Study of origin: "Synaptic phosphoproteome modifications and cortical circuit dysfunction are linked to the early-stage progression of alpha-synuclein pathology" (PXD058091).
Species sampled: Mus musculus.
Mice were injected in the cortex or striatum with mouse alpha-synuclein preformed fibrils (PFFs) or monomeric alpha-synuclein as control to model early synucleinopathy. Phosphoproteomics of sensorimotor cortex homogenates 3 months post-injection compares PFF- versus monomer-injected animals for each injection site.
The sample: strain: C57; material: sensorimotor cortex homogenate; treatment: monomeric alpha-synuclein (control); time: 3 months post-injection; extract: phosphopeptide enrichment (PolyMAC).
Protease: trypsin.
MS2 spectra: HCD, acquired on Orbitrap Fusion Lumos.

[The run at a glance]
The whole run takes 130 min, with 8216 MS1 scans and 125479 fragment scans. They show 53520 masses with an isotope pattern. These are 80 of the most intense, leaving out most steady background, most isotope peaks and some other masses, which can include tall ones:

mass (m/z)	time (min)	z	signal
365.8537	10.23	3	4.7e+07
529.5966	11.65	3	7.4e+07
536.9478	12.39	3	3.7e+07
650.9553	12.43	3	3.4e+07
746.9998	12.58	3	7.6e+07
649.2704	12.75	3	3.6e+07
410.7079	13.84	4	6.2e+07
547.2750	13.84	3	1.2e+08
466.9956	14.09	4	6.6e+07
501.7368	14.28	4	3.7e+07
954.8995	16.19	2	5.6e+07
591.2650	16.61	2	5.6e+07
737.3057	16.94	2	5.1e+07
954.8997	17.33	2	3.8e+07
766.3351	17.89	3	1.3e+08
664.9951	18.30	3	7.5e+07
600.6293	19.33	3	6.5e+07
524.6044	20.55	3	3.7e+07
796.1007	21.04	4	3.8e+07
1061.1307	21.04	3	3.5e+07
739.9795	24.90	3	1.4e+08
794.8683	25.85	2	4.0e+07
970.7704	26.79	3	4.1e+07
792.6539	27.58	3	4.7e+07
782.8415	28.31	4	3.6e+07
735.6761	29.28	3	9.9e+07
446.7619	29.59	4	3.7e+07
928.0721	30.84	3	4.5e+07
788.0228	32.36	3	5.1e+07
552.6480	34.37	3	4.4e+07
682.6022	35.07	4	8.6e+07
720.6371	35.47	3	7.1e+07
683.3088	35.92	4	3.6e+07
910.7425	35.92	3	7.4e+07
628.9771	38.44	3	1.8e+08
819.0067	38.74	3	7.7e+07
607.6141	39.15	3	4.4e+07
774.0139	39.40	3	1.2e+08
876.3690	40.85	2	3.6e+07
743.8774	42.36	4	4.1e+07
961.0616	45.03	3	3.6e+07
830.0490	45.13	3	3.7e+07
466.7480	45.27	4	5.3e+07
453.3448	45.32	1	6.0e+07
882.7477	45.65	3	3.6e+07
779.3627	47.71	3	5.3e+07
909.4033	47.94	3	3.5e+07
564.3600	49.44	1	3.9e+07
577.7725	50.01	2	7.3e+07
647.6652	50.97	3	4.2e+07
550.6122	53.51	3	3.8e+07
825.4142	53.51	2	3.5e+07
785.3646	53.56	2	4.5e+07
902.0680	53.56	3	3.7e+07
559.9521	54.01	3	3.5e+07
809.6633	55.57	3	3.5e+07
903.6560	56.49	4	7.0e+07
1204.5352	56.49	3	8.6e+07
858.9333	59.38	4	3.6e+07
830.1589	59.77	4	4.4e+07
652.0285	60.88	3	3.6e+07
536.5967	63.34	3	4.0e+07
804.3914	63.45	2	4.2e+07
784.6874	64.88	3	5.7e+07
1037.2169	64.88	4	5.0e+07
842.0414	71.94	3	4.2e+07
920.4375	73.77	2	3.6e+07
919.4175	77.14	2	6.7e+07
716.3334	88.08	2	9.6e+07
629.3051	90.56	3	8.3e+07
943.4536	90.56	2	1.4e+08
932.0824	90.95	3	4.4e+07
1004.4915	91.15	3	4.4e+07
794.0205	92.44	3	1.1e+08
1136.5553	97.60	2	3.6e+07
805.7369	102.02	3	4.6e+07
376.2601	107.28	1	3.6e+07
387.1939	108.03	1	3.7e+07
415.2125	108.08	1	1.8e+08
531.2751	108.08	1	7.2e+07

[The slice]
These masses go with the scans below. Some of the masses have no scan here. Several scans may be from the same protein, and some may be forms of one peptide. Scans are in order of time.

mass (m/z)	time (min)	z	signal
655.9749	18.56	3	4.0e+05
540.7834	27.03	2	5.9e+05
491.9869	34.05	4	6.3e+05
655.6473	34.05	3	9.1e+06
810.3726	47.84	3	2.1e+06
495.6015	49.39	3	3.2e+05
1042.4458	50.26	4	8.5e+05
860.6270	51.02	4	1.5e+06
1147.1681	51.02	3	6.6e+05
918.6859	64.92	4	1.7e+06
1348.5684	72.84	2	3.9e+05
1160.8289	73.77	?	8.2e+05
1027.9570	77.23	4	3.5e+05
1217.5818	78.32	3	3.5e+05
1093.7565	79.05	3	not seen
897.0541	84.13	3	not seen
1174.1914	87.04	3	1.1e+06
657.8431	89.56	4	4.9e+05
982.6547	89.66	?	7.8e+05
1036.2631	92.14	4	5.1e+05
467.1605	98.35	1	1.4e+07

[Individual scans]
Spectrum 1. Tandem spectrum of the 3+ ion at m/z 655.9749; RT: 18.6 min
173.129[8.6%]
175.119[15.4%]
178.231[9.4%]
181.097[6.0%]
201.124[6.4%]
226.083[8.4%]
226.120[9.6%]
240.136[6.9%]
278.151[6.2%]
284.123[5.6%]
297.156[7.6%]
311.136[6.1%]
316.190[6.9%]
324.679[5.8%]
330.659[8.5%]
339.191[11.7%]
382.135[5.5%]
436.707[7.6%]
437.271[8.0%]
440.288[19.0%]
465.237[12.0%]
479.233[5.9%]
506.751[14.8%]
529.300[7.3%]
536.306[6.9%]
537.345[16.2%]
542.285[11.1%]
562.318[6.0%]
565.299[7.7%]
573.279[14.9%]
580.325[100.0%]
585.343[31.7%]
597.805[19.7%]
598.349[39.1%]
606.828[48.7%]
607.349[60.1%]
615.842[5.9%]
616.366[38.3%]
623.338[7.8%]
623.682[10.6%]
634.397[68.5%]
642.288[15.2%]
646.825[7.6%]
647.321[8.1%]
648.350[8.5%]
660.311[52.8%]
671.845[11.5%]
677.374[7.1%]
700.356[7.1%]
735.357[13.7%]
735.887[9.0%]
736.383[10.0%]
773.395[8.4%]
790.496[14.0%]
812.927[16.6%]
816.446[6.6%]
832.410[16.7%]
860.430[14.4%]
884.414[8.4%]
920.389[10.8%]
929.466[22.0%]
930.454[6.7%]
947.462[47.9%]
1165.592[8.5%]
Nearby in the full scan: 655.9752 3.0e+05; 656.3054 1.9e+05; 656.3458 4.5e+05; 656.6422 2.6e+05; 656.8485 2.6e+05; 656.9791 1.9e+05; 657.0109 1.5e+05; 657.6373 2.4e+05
Peptide call: SSS[+79.9663]PGKPQAVSSLSSSHSR
Probability: 55%
Other candidates: S[+79.9663]SSPGKPQAVSSLSSSHSR (confidence 20%); SS[+79.9663]SPGKPQAVSSLSSSHSR (confidence 20%)
Too few site-determining ions to place the modification firmly.
Protein: AF4/FMR2 family member 4 (Aff4, Q9ESC8)
Peaks accounted for (best match): 175.119 = y1, 297.156 = PQA internal, 330.659 = y6^2+, 542.285 = y16^3+, 573.279 = y5, 660.311 = y6, 671.845 = y13^2+, 735.887 = y14^2+, 736.383 = y14^2+ isotope, 773.395 = y7, 812.927 = y16^2+, 860.430 = y8, 920.389 = b9, 947.462 = y9

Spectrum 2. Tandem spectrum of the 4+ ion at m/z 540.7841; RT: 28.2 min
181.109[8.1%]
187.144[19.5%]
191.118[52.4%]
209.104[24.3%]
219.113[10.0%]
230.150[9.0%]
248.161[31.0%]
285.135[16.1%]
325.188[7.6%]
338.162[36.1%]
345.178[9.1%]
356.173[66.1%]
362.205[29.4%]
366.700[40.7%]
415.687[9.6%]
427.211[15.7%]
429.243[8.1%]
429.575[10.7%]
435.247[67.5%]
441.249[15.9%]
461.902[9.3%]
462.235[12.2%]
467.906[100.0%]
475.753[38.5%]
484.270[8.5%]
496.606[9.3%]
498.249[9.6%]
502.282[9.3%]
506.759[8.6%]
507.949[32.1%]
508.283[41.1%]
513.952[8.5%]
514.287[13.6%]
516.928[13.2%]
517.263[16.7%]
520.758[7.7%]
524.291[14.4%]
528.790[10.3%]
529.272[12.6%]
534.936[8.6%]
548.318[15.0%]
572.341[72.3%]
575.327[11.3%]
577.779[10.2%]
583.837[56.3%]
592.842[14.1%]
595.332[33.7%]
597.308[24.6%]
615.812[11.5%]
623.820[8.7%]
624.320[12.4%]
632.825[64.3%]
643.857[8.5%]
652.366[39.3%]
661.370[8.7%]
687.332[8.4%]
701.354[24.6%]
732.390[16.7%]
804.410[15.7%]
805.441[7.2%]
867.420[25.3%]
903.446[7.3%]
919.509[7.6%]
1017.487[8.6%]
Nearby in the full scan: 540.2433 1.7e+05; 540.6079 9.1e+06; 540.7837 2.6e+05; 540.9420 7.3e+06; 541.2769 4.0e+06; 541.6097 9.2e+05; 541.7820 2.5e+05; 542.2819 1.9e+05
Peptide call: AFHAALRNS[+79.9663]PINTKNQAVK
Probability: 90%
Other candidates: nothing close
Protein: Actin-related protein 2/3 complex subunit 5-like protein (Arpc5l, Q9D898)
Peaks accounted for: 191.118 = a2, 219.113 = b2, 338.162 = b3-H2O, 356.173 = b3, 427.211 = b4, 441.249 = b8^2+, 475.753 = b9-H3PO4^2+, 498.249 = b5, 517.263 = y13^3+, 548.318 = y10-NH3^2+

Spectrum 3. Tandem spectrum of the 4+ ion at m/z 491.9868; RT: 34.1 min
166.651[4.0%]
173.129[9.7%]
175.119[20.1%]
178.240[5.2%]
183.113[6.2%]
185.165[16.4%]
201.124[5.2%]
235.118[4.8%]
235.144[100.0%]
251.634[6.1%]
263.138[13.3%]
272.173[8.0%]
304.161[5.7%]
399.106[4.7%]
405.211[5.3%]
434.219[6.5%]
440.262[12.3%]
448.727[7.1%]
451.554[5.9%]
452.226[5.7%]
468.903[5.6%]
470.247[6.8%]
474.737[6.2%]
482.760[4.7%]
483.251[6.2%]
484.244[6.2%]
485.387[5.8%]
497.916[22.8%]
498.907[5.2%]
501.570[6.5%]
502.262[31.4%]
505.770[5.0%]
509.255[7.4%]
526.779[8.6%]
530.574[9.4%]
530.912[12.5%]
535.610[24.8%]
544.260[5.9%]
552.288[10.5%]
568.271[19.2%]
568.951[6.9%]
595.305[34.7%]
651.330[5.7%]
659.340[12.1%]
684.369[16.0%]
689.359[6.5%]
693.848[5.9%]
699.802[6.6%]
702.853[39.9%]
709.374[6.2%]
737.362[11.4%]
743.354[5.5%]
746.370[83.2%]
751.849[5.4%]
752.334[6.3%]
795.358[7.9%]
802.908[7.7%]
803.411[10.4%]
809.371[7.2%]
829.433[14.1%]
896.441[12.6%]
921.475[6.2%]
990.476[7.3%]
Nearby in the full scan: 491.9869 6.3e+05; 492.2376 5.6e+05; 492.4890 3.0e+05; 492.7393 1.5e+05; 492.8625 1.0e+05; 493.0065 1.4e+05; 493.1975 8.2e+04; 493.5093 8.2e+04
Peptide call: YVLSSQHRPDIS[+79.9663]PTER
Probability: 99%
Other candidates: nothing close
Protein: Afadin (Afdn, Q9QZQ1)
Peaks accounted for: 173.129 = LS-CO internal, 175.119 = y1, 183.113 = LS-H2O internal, 201.124 = LS internal, 235.144 = a2, 251.634 = y4^2+, 263.138 = b2, 304.161 = y2, 405.211 = y3, 448.727 = y8-H3PO4^2+, 501.570 = y12^3+, 502.262 = y4, 509.255 = SQHR internal, 526.779 = y9-H3PO4^2+, 530.574 = y13^3+, 530.912 = y13^3+ isotope, 568.271 = y14^3+, 595.305 = y10-H3PO4^2+, 659.340 = y11-H3PO4^2+, 684.369 = y6-H3PO4, 702.853 = y12-H3PO4^2+, 746.370 = y13-H3PO4^2+, 751.849 = y12^2+, 795.358 = y13^2+, 802.908 = y14-H3PO4^2+, 803.411 = y14-H3PO4^2+ isotope, 896.441 = y8-H3PO4

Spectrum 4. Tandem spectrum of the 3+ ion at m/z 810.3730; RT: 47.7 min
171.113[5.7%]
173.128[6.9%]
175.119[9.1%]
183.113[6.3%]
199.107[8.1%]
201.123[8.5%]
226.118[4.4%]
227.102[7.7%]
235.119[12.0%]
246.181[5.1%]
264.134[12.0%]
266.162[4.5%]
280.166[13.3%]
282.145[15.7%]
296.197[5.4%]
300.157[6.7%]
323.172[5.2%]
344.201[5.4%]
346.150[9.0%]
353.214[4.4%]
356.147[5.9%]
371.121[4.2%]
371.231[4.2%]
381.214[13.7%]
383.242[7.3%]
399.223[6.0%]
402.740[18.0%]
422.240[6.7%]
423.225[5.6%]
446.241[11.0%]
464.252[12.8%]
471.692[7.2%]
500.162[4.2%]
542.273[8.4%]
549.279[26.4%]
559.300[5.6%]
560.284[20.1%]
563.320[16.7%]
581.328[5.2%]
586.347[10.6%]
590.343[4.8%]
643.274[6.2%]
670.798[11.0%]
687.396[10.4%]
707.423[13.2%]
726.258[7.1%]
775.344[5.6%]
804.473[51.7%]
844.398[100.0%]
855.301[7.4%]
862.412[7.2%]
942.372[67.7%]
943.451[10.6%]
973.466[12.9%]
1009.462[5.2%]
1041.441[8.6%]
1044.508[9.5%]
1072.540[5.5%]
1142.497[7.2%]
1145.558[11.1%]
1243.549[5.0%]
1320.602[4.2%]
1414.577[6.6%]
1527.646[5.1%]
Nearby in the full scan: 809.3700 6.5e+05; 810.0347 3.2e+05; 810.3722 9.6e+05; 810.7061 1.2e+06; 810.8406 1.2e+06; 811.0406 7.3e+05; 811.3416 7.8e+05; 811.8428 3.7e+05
Peptide call: HPEPVPEEGS[+79.9663]EDELPPQVHKV
Probability: 90%
Other candidates: nothing close
Protein: Autophagy-related protein 9A (Atg9a, Q68FE2)
Peaks accounted for: 235.119 = b2, 246.181 = y2, 323.172 = PPQ internal, 346.150 = b3-H2O, 356.147 = PEE internal, 383.242 = y3, 402.740 = y7^2+, 422.240 = PPQV internal, 423.225 = PEPV internal, 542.273 = b5-H2O, 559.300 = PPQVH internal, 560.284 = b5, 590.343 = PQVHK internal, 643.274 = b12-H3PO4^2+, 687.396 = PPQVHK internal, 707.423 = y6, 804.473 = y7, 1414.577 = b13-H3PO4, 1527.646 = b14-H3PO4

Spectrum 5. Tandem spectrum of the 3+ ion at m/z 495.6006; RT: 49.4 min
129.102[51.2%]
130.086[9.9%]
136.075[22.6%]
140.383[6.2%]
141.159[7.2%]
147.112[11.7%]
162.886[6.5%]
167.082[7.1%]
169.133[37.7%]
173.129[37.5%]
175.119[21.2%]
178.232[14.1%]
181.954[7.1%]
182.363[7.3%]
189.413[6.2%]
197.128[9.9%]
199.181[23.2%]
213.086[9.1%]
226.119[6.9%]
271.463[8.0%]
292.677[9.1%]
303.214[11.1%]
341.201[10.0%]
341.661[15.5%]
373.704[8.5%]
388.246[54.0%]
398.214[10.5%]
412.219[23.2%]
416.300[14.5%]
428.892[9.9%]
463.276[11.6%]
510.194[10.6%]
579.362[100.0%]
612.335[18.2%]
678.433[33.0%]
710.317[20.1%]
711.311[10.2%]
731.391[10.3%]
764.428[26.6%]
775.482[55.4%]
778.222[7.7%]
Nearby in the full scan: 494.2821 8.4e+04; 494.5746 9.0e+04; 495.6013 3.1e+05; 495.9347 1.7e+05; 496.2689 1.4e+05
Peptide call: S[+79.9663]IKSDVPVYLKR
Probability: 65%
Other candidates: SIKS[+79.9663]DVPVYLKR (confidence 35%)
Too few site-determining ions to place the modification firmly.
Protein: Centrosomal protein of 170 kDa (Cep170, Q6A065)
Peaks accounted for (best match): 136.075 = Y immonium, 169.133 = VP-CO internal, 175.119 = y1, 197.128 = VP internal, 303.214 = y2, 388.246 = y6^2+, 416.300 = y3, 579.362 = y4, 612.335 = b6-H3PO4, 678.433 = y5, 710.317 = b6, 775.482 = y6

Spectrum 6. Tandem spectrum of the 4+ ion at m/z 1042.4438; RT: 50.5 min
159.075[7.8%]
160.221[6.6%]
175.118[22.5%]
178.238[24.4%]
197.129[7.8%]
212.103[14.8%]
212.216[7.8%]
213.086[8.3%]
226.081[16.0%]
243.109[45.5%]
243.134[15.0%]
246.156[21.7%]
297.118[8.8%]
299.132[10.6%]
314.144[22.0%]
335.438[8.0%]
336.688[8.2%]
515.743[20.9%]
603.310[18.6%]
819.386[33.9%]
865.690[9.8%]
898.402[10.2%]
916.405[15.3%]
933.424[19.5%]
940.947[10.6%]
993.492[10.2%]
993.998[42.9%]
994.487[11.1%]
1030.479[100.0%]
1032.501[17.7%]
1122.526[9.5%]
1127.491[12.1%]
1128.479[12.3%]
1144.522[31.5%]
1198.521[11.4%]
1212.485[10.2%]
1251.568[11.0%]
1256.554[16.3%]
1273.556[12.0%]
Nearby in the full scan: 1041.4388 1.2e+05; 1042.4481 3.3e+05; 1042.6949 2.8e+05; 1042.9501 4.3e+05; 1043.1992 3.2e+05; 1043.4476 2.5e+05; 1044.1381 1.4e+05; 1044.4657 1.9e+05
Peptide call: NQATSAS[+79.9663]SEKDNDDDQSDKGTYTIELENPNSEEVEAR
Probability: 15%
Other candidates: NQATSASSEKDNDDDQS[+79.9663]DKGTYTIELENPNSEEVEAR (confidence 15%); NQATSASS[+79.9663]EKDNDDDQSDKGTYTIELENPNSEEVEAR (confidence 15%); NQATS[+79.9663]ASSEKDNDDDQSDKGTYTIELENPNSEEVEAR (confidence 15%)
Too few site-determining ions to place the modification firmly.
Protein: Centrosomal protein of 170 kDa (Cep170, Q6A065), if the peptide is right
Peaks accounted for (best match): 159.075 = SA internal, 175.118 = y1, 212.103 = NP internal, 226.081 = b2-NH3, 243.109 = b2, 243.134 = IE internal, 246.156 = y2, 297.118 = b3-NH3, 299.132 = PNS internal, 314.144 = b3, 515.743 = y9^2+, 603.310 = y5, 819.386 = y7, 916.405 = y8-NH3, 933.424 = y8, 1030.479 = y9, 1127.491 = y10-NH3, 1144.522 = y10, 1273.556 = y11

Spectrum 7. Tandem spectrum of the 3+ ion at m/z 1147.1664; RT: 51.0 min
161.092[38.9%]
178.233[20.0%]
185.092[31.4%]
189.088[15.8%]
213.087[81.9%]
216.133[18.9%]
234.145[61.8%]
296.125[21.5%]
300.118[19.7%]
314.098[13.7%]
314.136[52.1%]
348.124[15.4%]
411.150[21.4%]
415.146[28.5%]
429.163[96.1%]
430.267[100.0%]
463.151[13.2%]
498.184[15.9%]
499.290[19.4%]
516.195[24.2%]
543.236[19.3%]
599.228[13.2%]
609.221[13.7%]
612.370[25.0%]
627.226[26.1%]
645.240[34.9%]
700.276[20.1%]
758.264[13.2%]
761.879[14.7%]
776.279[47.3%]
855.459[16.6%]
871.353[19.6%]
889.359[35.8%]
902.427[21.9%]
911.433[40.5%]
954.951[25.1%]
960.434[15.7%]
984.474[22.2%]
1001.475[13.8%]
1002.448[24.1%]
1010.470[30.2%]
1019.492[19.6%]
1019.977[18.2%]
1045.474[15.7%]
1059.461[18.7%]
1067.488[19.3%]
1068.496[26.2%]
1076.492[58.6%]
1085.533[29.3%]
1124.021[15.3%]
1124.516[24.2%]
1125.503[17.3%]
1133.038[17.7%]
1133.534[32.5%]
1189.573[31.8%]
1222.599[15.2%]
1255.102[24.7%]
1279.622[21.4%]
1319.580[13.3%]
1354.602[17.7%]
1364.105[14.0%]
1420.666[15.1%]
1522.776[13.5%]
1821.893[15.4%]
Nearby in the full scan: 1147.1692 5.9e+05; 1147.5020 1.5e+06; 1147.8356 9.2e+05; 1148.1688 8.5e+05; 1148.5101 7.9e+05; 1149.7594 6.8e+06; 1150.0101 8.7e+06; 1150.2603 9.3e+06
Peptide call: TSPDTDSEMLIDQSPSDDKGHTEENLS[+79.9663]PVSK
Probability: 99%
Other candidates: nothing close
Protein: Soluble lamin-associated protein of 75 kDa (Fam169a, Q5XG69)
Peaks accounted for: 161.092 = a2, 185.092 = SP internal, 189.088 = b2, 213.087 = PD internal, 216.133 = y2-H2O, 234.145 = y2, 296.125 = PDT-H2O internal, 300.118 = SPD internal, 314.136 = PDT internal, 348.124 = SEM internal, 415.146 = PSDD internal, 429.163 = PDTD internal, 430.267 = y4, 463.151 = DSEM internal, 499.290 = y5-H3PO4, 516.195 = PDTDS internal, 599.228 = b6-H2O, 612.370 = y6-H3PO4, 645.240 = PDTDSE internal, 761.879 = y14-H3PO4^2+, 855.459 = y8-H3PO4, 911.433 = y17-H3PO4^2+, 954.951 = y18-H3PO4^2+, 960.434 = y17^2+, 1059.461 = y19-NH3^2+, 1076.492 = y20-H3PO4^2+, 1133.038 = y21-H3PO4^2+, 1133.534 = y21-H3PO4^2+ isotope, 1189.573 = y22-H3PO4^2+, 1222.599 = y11-H3PO4, 1255.102 = y23-H3PO4^2+, 1279.622 = y12-H3PO4, 1420.666 = y26-H3PO4^2+

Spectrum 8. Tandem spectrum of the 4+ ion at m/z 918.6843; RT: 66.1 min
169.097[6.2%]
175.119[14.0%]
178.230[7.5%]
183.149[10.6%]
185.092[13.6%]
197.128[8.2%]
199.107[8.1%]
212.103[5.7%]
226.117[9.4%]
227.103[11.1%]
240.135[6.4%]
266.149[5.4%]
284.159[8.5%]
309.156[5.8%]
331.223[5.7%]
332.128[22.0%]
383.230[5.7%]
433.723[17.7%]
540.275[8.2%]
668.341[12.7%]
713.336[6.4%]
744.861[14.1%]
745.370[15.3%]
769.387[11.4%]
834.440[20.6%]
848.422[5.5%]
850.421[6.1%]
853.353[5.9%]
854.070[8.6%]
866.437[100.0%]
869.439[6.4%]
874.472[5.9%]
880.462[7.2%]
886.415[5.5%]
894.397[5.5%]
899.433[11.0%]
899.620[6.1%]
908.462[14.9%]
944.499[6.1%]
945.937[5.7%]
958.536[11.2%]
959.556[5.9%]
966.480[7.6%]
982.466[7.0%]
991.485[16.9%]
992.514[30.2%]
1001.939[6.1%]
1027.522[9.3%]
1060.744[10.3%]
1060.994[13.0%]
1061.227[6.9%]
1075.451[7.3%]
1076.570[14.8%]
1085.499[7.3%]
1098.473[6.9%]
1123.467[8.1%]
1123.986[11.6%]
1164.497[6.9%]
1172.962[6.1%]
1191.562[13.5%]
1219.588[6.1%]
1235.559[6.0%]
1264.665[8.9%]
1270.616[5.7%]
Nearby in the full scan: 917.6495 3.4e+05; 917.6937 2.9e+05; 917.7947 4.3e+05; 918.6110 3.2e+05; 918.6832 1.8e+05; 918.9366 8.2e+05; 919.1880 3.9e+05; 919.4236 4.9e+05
Peptide call: ITSVSTGNLC[+57.0215]TEEQS[+79.9663]PPPRPEAYPIPTQTYTR as its M+1 isotope
Probability: 55%
Other candidates: IT[+79.9663]SVSTGNLC[+57.0215]TEEQSPPPRPEAYPIPTQTYTR as its M+1 isotope (confidence 10%); ITSVSTGNLC[+57.0215]T[+79.9663]EEQSPPPRPEAYPIPTQTYTR as its M+1 isotope (confidence 5%); ITSVSTGN[+0.9840]LC[+57.0215]TEEQS[+79.9663]PPPRPEAYPIPTQTYTR (confidence 5%)
Protein: Afadin (Afdn, Q9QZQ1), if the peptide is right
Peaks accounted for (best match): 175.119 = y1, 197.128 = b2-H2O, 284.159 = b3-H2O, 383.230 = b4-H2O, 433.723 = y7^2+, 540.275 = y4, 668.341 = y5, 769.387 = y6, 848.422 = y7-H2O, 866.437 = y7, 992.514 = y17^2+, 1076.570 = y9, 1270.616 = y22-H3PO4^2+

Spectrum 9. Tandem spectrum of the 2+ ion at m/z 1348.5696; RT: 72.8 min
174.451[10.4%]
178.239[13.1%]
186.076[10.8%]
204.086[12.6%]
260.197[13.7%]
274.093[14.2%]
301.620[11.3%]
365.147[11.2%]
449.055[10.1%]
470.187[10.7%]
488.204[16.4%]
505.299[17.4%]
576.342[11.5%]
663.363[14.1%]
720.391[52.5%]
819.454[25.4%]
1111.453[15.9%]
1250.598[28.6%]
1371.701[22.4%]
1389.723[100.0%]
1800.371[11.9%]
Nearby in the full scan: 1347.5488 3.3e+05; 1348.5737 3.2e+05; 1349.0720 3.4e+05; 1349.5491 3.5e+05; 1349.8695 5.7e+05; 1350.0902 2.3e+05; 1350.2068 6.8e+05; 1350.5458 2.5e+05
Peptide call: SDDGLSTAS[+79.9663]S[+79.9663]PEPGTSDLVGSASSALK
Probability: 25%
Other candidates: SDDGLS[+79.9663]TASS[+79.9663]PEPGTSDLVGSASSALK (confidence 20%); SDDGLST[+79.9663]ASS[+79.9663]PEPGTSDLVGSASSALK (confidence 20%); S[+79.9663]DDGLSTASS[+79.9663]PEPGTSDLVGSASSALK (confidence 5%)
Too few site-determining ions to place the modification firmly.
Protein: BCL11 transcription factor A (Bcl11a, Q9QYE3), if the peptide is right
Peaks accounted for (best match): 260.197 = y2, 470.187 = b5-H2O, 488.204 = b5, 505.299 = y5, 576.342 = y6, 663.363 = y7, 720.391 = y8, 819.454 = y9, 1371.701 = y15-H2O, 1389.723 = y15

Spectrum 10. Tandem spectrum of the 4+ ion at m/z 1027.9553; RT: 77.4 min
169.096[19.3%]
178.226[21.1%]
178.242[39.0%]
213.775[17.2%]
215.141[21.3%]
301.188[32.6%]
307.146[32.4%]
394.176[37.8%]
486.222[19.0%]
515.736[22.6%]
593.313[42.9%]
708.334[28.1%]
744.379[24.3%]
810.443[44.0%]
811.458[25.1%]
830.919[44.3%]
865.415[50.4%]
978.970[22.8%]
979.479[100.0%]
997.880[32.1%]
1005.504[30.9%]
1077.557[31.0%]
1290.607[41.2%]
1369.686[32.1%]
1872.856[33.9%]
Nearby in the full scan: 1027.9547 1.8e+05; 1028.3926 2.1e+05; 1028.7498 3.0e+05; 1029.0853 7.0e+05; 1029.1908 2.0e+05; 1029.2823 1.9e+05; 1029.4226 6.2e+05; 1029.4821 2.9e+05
Peptide call: IRQPSIDLTDDDQTSSVPHSAISDIMS[+79.9663]SDQETYSC[+57.0215]K as its M+2 isotope
Probability: 20%
Other candidates: IRQPSIDLTDDDQTSSVPHSAISDIMSS[+79.9663]DQETYSC[+57.0215]K as its M+2 isotope (confidence 15%); IRQPSIDLTDDDQTSSVPHSAISDIMSSDQET[+79.9663]YSC[+57.0215]K as its M+2 isotope (confidence 5%)
Too few site-determining ions to place the modification firmly.
Protein: Centrosomal protein of 170 kDa (Cep170, Q6A065), if the peptide is right
Peaks accounted for (best match): 307.146 = y2, 394.176 = y3, 810.443 = b7, 1369.686 = b12

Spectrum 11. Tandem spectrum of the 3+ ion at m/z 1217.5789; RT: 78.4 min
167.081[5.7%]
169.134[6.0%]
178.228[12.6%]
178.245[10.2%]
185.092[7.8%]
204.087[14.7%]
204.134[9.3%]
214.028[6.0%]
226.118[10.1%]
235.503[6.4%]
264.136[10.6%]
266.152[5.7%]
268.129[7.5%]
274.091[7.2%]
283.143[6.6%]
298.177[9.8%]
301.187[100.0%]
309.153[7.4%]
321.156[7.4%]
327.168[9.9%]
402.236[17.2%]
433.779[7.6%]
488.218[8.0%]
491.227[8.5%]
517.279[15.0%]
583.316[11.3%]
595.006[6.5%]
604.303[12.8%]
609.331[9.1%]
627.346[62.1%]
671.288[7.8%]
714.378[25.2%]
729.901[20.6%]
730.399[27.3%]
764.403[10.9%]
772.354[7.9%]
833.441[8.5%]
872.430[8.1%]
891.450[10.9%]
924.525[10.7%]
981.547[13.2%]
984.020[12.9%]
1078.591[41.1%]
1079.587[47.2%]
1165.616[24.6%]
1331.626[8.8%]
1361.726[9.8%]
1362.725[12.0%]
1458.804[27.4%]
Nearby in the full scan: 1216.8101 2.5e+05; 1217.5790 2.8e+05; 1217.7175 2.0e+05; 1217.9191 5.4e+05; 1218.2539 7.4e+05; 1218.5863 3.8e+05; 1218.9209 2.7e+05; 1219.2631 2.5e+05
Peptide call: AMVADNSVGDIESPVTPST[+79.9663]PGSPPVSPGPLSPGATPGK
Probability: 35%
Other candidates: AMVADNSVGDIESPVTPSTPGS[+79.9663]PPVSPGPLSPGATPGK (confidence 30%); AMVADNSVGDIESPVTPS[+79.9663]TPGSPPVSPGPLSPGATPGK (confidence 15%); AMVADNSVGDIES[+79.9663]PVTPSTPGSPPVSPGPLSPGATPGK (confidence 5%)
Too few site-determining ions to place the modification firmly.
Protein: RELT-like protein 1 (Rell1, Q8K2J7)
Peaks accounted for (best match): 167.081 = SP-H2O internal, 185.092 = SP internal, 204.134 = y2, 226.118 = PGA internal, 298.177 = PVT internal, 301.187 = y3, 327.168 = PGAT internal, 402.236 = y4, 488.218 = b5, 583.316 = y13^2+, 609.331 = y7-H2O, 627.346 = y7, 671.288 = b7-H2O, 714.378 = y8, 729.901 = y16^2+, 730.399 = y16^2+ isotope, 764.403 = y17-H2O^2+, 924.525 = y10, 981.547 = y11, 984.020 = y22-H3PO4^2+, 1078.591 = y12, 1079.587 = y12 isotope, 1165.616 = y13, 1458.804 = y16

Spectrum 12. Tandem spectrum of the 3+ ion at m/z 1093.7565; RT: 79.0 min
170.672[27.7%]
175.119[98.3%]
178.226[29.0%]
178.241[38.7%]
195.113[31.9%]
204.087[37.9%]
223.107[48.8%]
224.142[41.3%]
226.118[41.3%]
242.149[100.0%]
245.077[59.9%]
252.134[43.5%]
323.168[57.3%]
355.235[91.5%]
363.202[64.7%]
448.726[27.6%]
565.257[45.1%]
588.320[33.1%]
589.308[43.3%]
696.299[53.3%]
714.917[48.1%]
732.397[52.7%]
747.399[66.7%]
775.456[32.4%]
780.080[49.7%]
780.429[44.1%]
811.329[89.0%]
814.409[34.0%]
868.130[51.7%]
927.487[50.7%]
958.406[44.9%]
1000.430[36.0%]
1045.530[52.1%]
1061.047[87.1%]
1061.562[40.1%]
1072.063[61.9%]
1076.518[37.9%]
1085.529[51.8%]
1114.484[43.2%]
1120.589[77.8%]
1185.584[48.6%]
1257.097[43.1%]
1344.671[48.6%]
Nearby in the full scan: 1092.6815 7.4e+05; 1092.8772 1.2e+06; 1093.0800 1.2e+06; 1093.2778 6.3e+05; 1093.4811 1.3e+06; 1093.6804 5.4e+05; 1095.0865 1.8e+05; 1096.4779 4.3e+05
Peptide call: LQLLNSQQDEDESS[+79.9663]IES[+79.9663]DEFDMSDSTR as its M+1 isotope
Probability: 25%
Other candidates: LQLLN[+0.9840]S[+79.9663]QQDEDES[+79.9663]SIESDEFDMSDSTR (confidence 15%); LQLLNSQQDEDES[+79.9663]SIES[+79.9663]DEFDMSDSTR as its M+1 isotope (confidence 15%); LQLLNS[+79.9663]QQDEDESSIES[+79.9663]DEFDMSDSTR as its M+1 isotope (confidence 15%)
Protein: Nucleolar protein 4 (Nol4, P60954), if the peptide is right
Peaks accounted for (best match): 175.119 = y1, 224.142 = b2-H2O, 242.149 = b2, 355.235 = b3, 363.202 = y3, 565.257 = y5, 696.299 = y6, 780.429 = b7-NH3, 811.329 = y7, 958.406 = y8

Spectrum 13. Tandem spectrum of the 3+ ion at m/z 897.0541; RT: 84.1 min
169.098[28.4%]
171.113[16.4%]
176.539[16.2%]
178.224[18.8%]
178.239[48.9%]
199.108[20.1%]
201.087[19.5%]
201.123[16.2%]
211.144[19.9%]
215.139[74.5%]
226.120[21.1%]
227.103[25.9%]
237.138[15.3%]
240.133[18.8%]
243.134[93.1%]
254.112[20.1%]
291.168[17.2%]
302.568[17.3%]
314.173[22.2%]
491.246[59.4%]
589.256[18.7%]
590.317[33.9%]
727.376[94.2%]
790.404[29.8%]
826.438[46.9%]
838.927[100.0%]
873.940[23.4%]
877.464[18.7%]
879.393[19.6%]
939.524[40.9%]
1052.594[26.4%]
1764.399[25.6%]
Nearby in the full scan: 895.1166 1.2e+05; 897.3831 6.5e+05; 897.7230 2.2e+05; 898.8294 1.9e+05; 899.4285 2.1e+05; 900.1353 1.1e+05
Peptide call: LEASYS[+79.9663]DS[+79.9663]PPGEEDLLVHVAEGSK
Probability: 40%
Other candidates: LEAS[+79.9663]YSDS[+79.9663]PPGEEDLLVHVAEGSK (confidence 20%); LEASY[+79.9663]SDS[+79.9663]PPGEEDLLVHVAEGSK (confidence 15%); LEAS[+79.9663]YS[+79.9663]DSPPGEEDLLVHVAEGSK (confidence 5%)
Too few site-determining ions to place the modification firmly.
Protein: Autophagy-related protein 9A (Atg9a, Q68FE2), if the peptide is right
Peaks accounted for (best match): 171.113 = VA internal, 201.087 = EA internal, 215.139 = a2, 243.134 = b2, 291.168 = y3, 314.173 = b3, 491.246 = y5, 590.317 = y6, 727.376 = y7, 790.404 = y15^2+, 826.438 = y8, 838.927 = y16^2+, 939.524 = y9, 1052.594 = y10

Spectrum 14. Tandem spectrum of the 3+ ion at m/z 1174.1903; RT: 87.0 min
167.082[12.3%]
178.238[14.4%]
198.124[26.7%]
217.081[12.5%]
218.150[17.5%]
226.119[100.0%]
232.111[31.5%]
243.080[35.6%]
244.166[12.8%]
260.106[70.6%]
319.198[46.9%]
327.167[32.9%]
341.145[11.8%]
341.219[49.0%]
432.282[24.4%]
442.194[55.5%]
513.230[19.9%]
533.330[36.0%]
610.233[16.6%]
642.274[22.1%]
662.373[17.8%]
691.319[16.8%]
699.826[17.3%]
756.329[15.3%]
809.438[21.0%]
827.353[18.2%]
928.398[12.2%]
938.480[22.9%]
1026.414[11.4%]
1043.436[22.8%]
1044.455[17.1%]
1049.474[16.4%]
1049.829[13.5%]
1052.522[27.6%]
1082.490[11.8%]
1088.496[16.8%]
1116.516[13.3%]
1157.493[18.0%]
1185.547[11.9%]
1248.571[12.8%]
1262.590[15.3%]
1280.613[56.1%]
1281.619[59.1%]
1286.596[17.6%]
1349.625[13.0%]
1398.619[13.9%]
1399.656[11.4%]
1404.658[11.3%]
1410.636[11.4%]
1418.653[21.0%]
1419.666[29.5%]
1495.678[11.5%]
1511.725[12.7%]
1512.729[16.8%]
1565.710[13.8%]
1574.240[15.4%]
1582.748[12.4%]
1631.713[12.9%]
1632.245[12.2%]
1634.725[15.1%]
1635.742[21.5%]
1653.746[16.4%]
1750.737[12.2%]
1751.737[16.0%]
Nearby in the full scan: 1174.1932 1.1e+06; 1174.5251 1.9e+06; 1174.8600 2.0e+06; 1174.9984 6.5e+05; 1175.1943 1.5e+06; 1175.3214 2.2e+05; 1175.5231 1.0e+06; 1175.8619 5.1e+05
Peptide call: VC[+57.0215]PQTDAENATDNKLISESS[+79.9663]PMNEFETLTAK
Probability: 75%
Other candidates: VC[+57.0215]PQTDAENATDNKLISES[+79.9663]SPMNEFETLTAK (confidence 10%)
Too few site-determining ions to place the modification firmly.
Protein: Kinesin-like protein KIF21A (Kif21a, Q9QXL2)
Peaks accounted for (best match): 218.150 = y2, 232.111 = a2, 260.106 = b2, 319.198 = y3, 327.167 = PQT internal, 432.282 = y4, 442.194 = PQTD internal, 513.230 = PQTDA internal, 533.330 = y5, 642.274 = PQTDAE internal, 662.373 = y6, 809.438 = y7, 938.480 = y8, 1052.522 = y9, 1280.613 = y11, 1281.619 = y11 isotope, 1410.636 = y25^2+, 1565.710 = y14-H3PO4, 1750.737 = y15, 1751.737 = y15 isotope

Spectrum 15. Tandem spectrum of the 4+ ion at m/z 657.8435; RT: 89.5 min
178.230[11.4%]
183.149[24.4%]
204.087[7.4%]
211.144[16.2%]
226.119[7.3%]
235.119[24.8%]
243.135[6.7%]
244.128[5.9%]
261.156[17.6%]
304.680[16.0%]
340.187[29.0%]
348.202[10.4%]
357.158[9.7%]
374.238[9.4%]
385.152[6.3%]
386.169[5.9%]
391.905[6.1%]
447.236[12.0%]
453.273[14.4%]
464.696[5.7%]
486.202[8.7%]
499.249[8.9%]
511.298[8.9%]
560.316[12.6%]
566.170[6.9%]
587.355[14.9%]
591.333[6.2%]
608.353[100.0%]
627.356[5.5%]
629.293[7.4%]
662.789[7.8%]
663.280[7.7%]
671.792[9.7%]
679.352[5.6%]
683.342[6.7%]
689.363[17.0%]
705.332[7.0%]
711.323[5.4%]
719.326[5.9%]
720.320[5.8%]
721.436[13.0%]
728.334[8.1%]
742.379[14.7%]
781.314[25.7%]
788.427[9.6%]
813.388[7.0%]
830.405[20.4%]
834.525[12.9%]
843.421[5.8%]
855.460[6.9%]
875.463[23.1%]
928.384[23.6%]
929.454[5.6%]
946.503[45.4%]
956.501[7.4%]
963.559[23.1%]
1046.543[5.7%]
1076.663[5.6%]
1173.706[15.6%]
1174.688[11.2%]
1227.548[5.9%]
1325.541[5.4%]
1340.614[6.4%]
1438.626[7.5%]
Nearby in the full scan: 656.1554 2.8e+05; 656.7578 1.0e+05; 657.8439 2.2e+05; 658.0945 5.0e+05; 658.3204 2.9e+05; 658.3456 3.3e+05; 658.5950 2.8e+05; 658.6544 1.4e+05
Peptide call: QGS[+79.9663]FTIDKPSSNIPIELIPHINK
Probability: 25%
Other candidates: QGSFTIDKPS[+79.9663]SNIPIELIPHINK (confidence 25%); QGSFT[+79.9663]IDKPSSNIPIELIPHINK (confidence 25%); QGSFTIDKPSS[+79.9663]NIPIELIPHINK (confidence 20%)
Too few site-determining ions to place the modification firmly.
Protein: Centrosomal protein of 170 kDa (Cep170, Q6A065)
Peaks accounted for (best match): 244.128 = y2-NH3, 261.156 = y2, 304.680 = y5^2+, 340.187 = PIE internal, 348.202 = IPH internal, 374.238 = y3, 386.169 = PSSN internal, 391.905 = y10^3+, 453.273 = IPIE internal, 499.249 = PSSNI internal, 511.298 = y4, 587.355 = y10^2+, 591.333 = y5-NH3, 608.353 = y5, 662.789 = b12-H2O^2+, 663.280 = b12-NH3^2+, 671.792 = b12^2+, 679.352 = b13-H3PO4^2+, 719.326 = b13-H2O^2+, 721.436 = y6, 728.334 = b13^2+, 834.525 = y7, 956.501 = b9-H3PO4, 963.559 = y8, 1076.663 = y9, 1173.706 = y10, 1325.541 = b12-NH3, 1438.626 = b13-NH3

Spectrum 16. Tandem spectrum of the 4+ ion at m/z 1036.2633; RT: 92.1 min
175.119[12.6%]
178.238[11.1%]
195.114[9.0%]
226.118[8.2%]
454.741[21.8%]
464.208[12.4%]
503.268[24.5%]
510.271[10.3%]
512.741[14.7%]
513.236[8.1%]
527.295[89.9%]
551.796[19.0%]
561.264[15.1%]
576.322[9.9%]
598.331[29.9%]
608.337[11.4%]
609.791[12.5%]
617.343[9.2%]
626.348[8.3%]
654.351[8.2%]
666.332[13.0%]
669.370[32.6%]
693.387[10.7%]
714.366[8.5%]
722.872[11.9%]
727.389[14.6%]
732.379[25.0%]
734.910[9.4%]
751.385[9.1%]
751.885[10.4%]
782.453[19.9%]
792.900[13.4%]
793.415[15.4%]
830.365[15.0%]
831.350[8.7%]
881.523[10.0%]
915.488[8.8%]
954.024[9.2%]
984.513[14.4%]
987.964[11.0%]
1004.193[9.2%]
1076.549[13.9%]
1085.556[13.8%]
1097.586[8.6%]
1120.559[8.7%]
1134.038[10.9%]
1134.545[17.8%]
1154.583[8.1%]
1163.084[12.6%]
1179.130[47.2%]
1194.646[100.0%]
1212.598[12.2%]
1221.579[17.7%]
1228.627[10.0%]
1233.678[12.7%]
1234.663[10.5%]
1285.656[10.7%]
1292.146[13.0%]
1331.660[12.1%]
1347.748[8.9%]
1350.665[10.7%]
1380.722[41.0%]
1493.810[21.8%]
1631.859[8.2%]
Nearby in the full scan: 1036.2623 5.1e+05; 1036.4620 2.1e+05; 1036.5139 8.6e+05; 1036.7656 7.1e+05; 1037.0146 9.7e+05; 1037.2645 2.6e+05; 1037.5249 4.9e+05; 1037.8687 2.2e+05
Peptide call: SS[+79.9663]PPRPQPPPPLLGTVSSPSSS[+79.9663]PTHLWPSEVIAAPPSAR
Probability: 35%
Other candidates: SS[+79.9663]PPRPQPPPPLLGTVSS[+79.9663]PSSSPTHLWPSEVIAAPPSAR (confidence 15%); SS[+79.9663]PPRPQPPPPLLGTVSSPSS[+79.9663]SPTHLWPSEVIAAPPSAR (confidence 10%); S[+79.9663]SPPRPQPPPPLLGTVSSPSSS[+79.9663]PTHLWPSEVIAAPPSAR (confidence 5%)
Too few site-determining ions to place the modification firmly.
Protein: Protein FAM117B (Fam117b, Q3U3E2), if the peptide is right
Peaks accounted for (best match): 175.119 = y1, 195.114 = PP internal, 226.118 = PQ internal, 464.208 = b8^2+, 510.271 = y5-NH3, 512.741 = b9^2+, 527.295 = y5, 561.264 = b10^2+, 576.322 = PPRPQ internal, 598.331 = y6, 609.791 = b11^2+, 617.343 = b12-H3PO4^2+, 666.332 = b12^2+, 669.370 = y7, 714.366 = b13-NH3^2+, 722.872 = b13^2+, 732.379 = b7-H3PO4, 751.385 = b14^2+, 751.885 = b14^2+ isotope, 782.453 = y8, 792.900 = b15-H2O^2+, 830.365 = b7, 881.523 = y9, 1097.586 = y11, 1134.038 = y21^2+, 1134.545 = y21^2+ isotope, 1194.646 = y12, 1233.678 = b12-H3PO4, 1331.660 = b12, 1380.722 = y13, 1493.810 = y14

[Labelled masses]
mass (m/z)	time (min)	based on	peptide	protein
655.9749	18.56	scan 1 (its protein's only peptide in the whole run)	SSS[+79.9663]PGKPQAVSSLSSSHSR (site uncertain)	Aff4 (rests on one peptide)
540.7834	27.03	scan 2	AFHAALRNS[+79.9663]PINTKNQAVK	Arpc5l
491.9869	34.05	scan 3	YVLSSQHRPDIS[+79.9663]PTER	Afdn
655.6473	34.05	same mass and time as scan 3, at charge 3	YVLSSQHRPDIS[+79.9663]PTER	Afdn
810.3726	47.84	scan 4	HPEPVPEEGS[+79.9663]EDELPPQVHKV	Atg9a
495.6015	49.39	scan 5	S[+79.9663]IKSDVPVYLKR (site uncertain)	Cep170
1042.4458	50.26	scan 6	NQATSAS[+79.9663]SEKDNDDDQSDKGTYTIELENPNSEEVEAR (only a guess)	Cep170, if the peptide is right
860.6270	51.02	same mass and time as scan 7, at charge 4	TSPDTDSEMLIDQSPSDDKGHTEENLS[+79.9663]PVSK	Fam169a
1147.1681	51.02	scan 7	TSPDTDSEMLIDQSPSDDKGHTEENLS[+79.9663]PVSK	Fam169a
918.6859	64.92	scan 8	ITSVSTGNLC[+57.0215]TEEQS[+79.9663]PPPRPEAYPIPTQTYTR as its M+1 isotope (uncertain)	Afdn, if the peptide is right
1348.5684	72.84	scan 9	SDDGLSTAS[+79.9663]S[+79.9663]PEPGTSDLVGSASSALK (only a guess)	Bcl11a, if the peptide is right
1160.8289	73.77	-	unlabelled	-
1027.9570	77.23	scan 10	IRQPSIDLTDDDQTSSVPHSAISDIMS[+79.9663]SDQETYSC[+57.0215]K as its M+2 isotope (only a guess)	Cep170, if the peptide is right
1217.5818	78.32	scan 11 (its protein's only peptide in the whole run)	AMVADNSVGDIESPVTPST[+79.9663]PGSPPVSPGPLSPGATPGK (site uncertain)	Rell1 (rests on one peptide)
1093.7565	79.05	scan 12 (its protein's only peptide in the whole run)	LQLLNSQQDEDESS[+79.9663]IES[+79.9663]DEFDMSDSTR as its M+1 isotope (only a guess)	Nol4, if the peptide is right (rests on one peptide)
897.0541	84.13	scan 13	LEASYS[+79.9663]DS[+79.9663]PPGEEDLLVHVAEGSK (only a guess)	Atg9a, if the peptide is right
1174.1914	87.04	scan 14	VC[+57.0215]PQTDAENATDNKLISESS[+79.9663]PMNEFETLTAK (site uncertain)	Kif21a
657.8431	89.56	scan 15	QGS[+79.9663]FTIDKPSSNIPIELIPHINK (site uncertain)	Cep170
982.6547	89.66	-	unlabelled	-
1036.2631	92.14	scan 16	SS[+79.9663]PPRPQPPPPLLGTVSSPSSS[+79.9663]PTHLWPSEVIAAPPSAR (only a guess)	Fam117b, if the peptide is right
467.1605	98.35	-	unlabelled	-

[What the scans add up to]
- Scans 5 and 15: 2 peptides of Centrosomal protein of 170 kDa (Cep170, Q6A065). These scans cover residues 355-366 and 827-849 of its 1588 residues. Scans 6 and 10 may belong here too.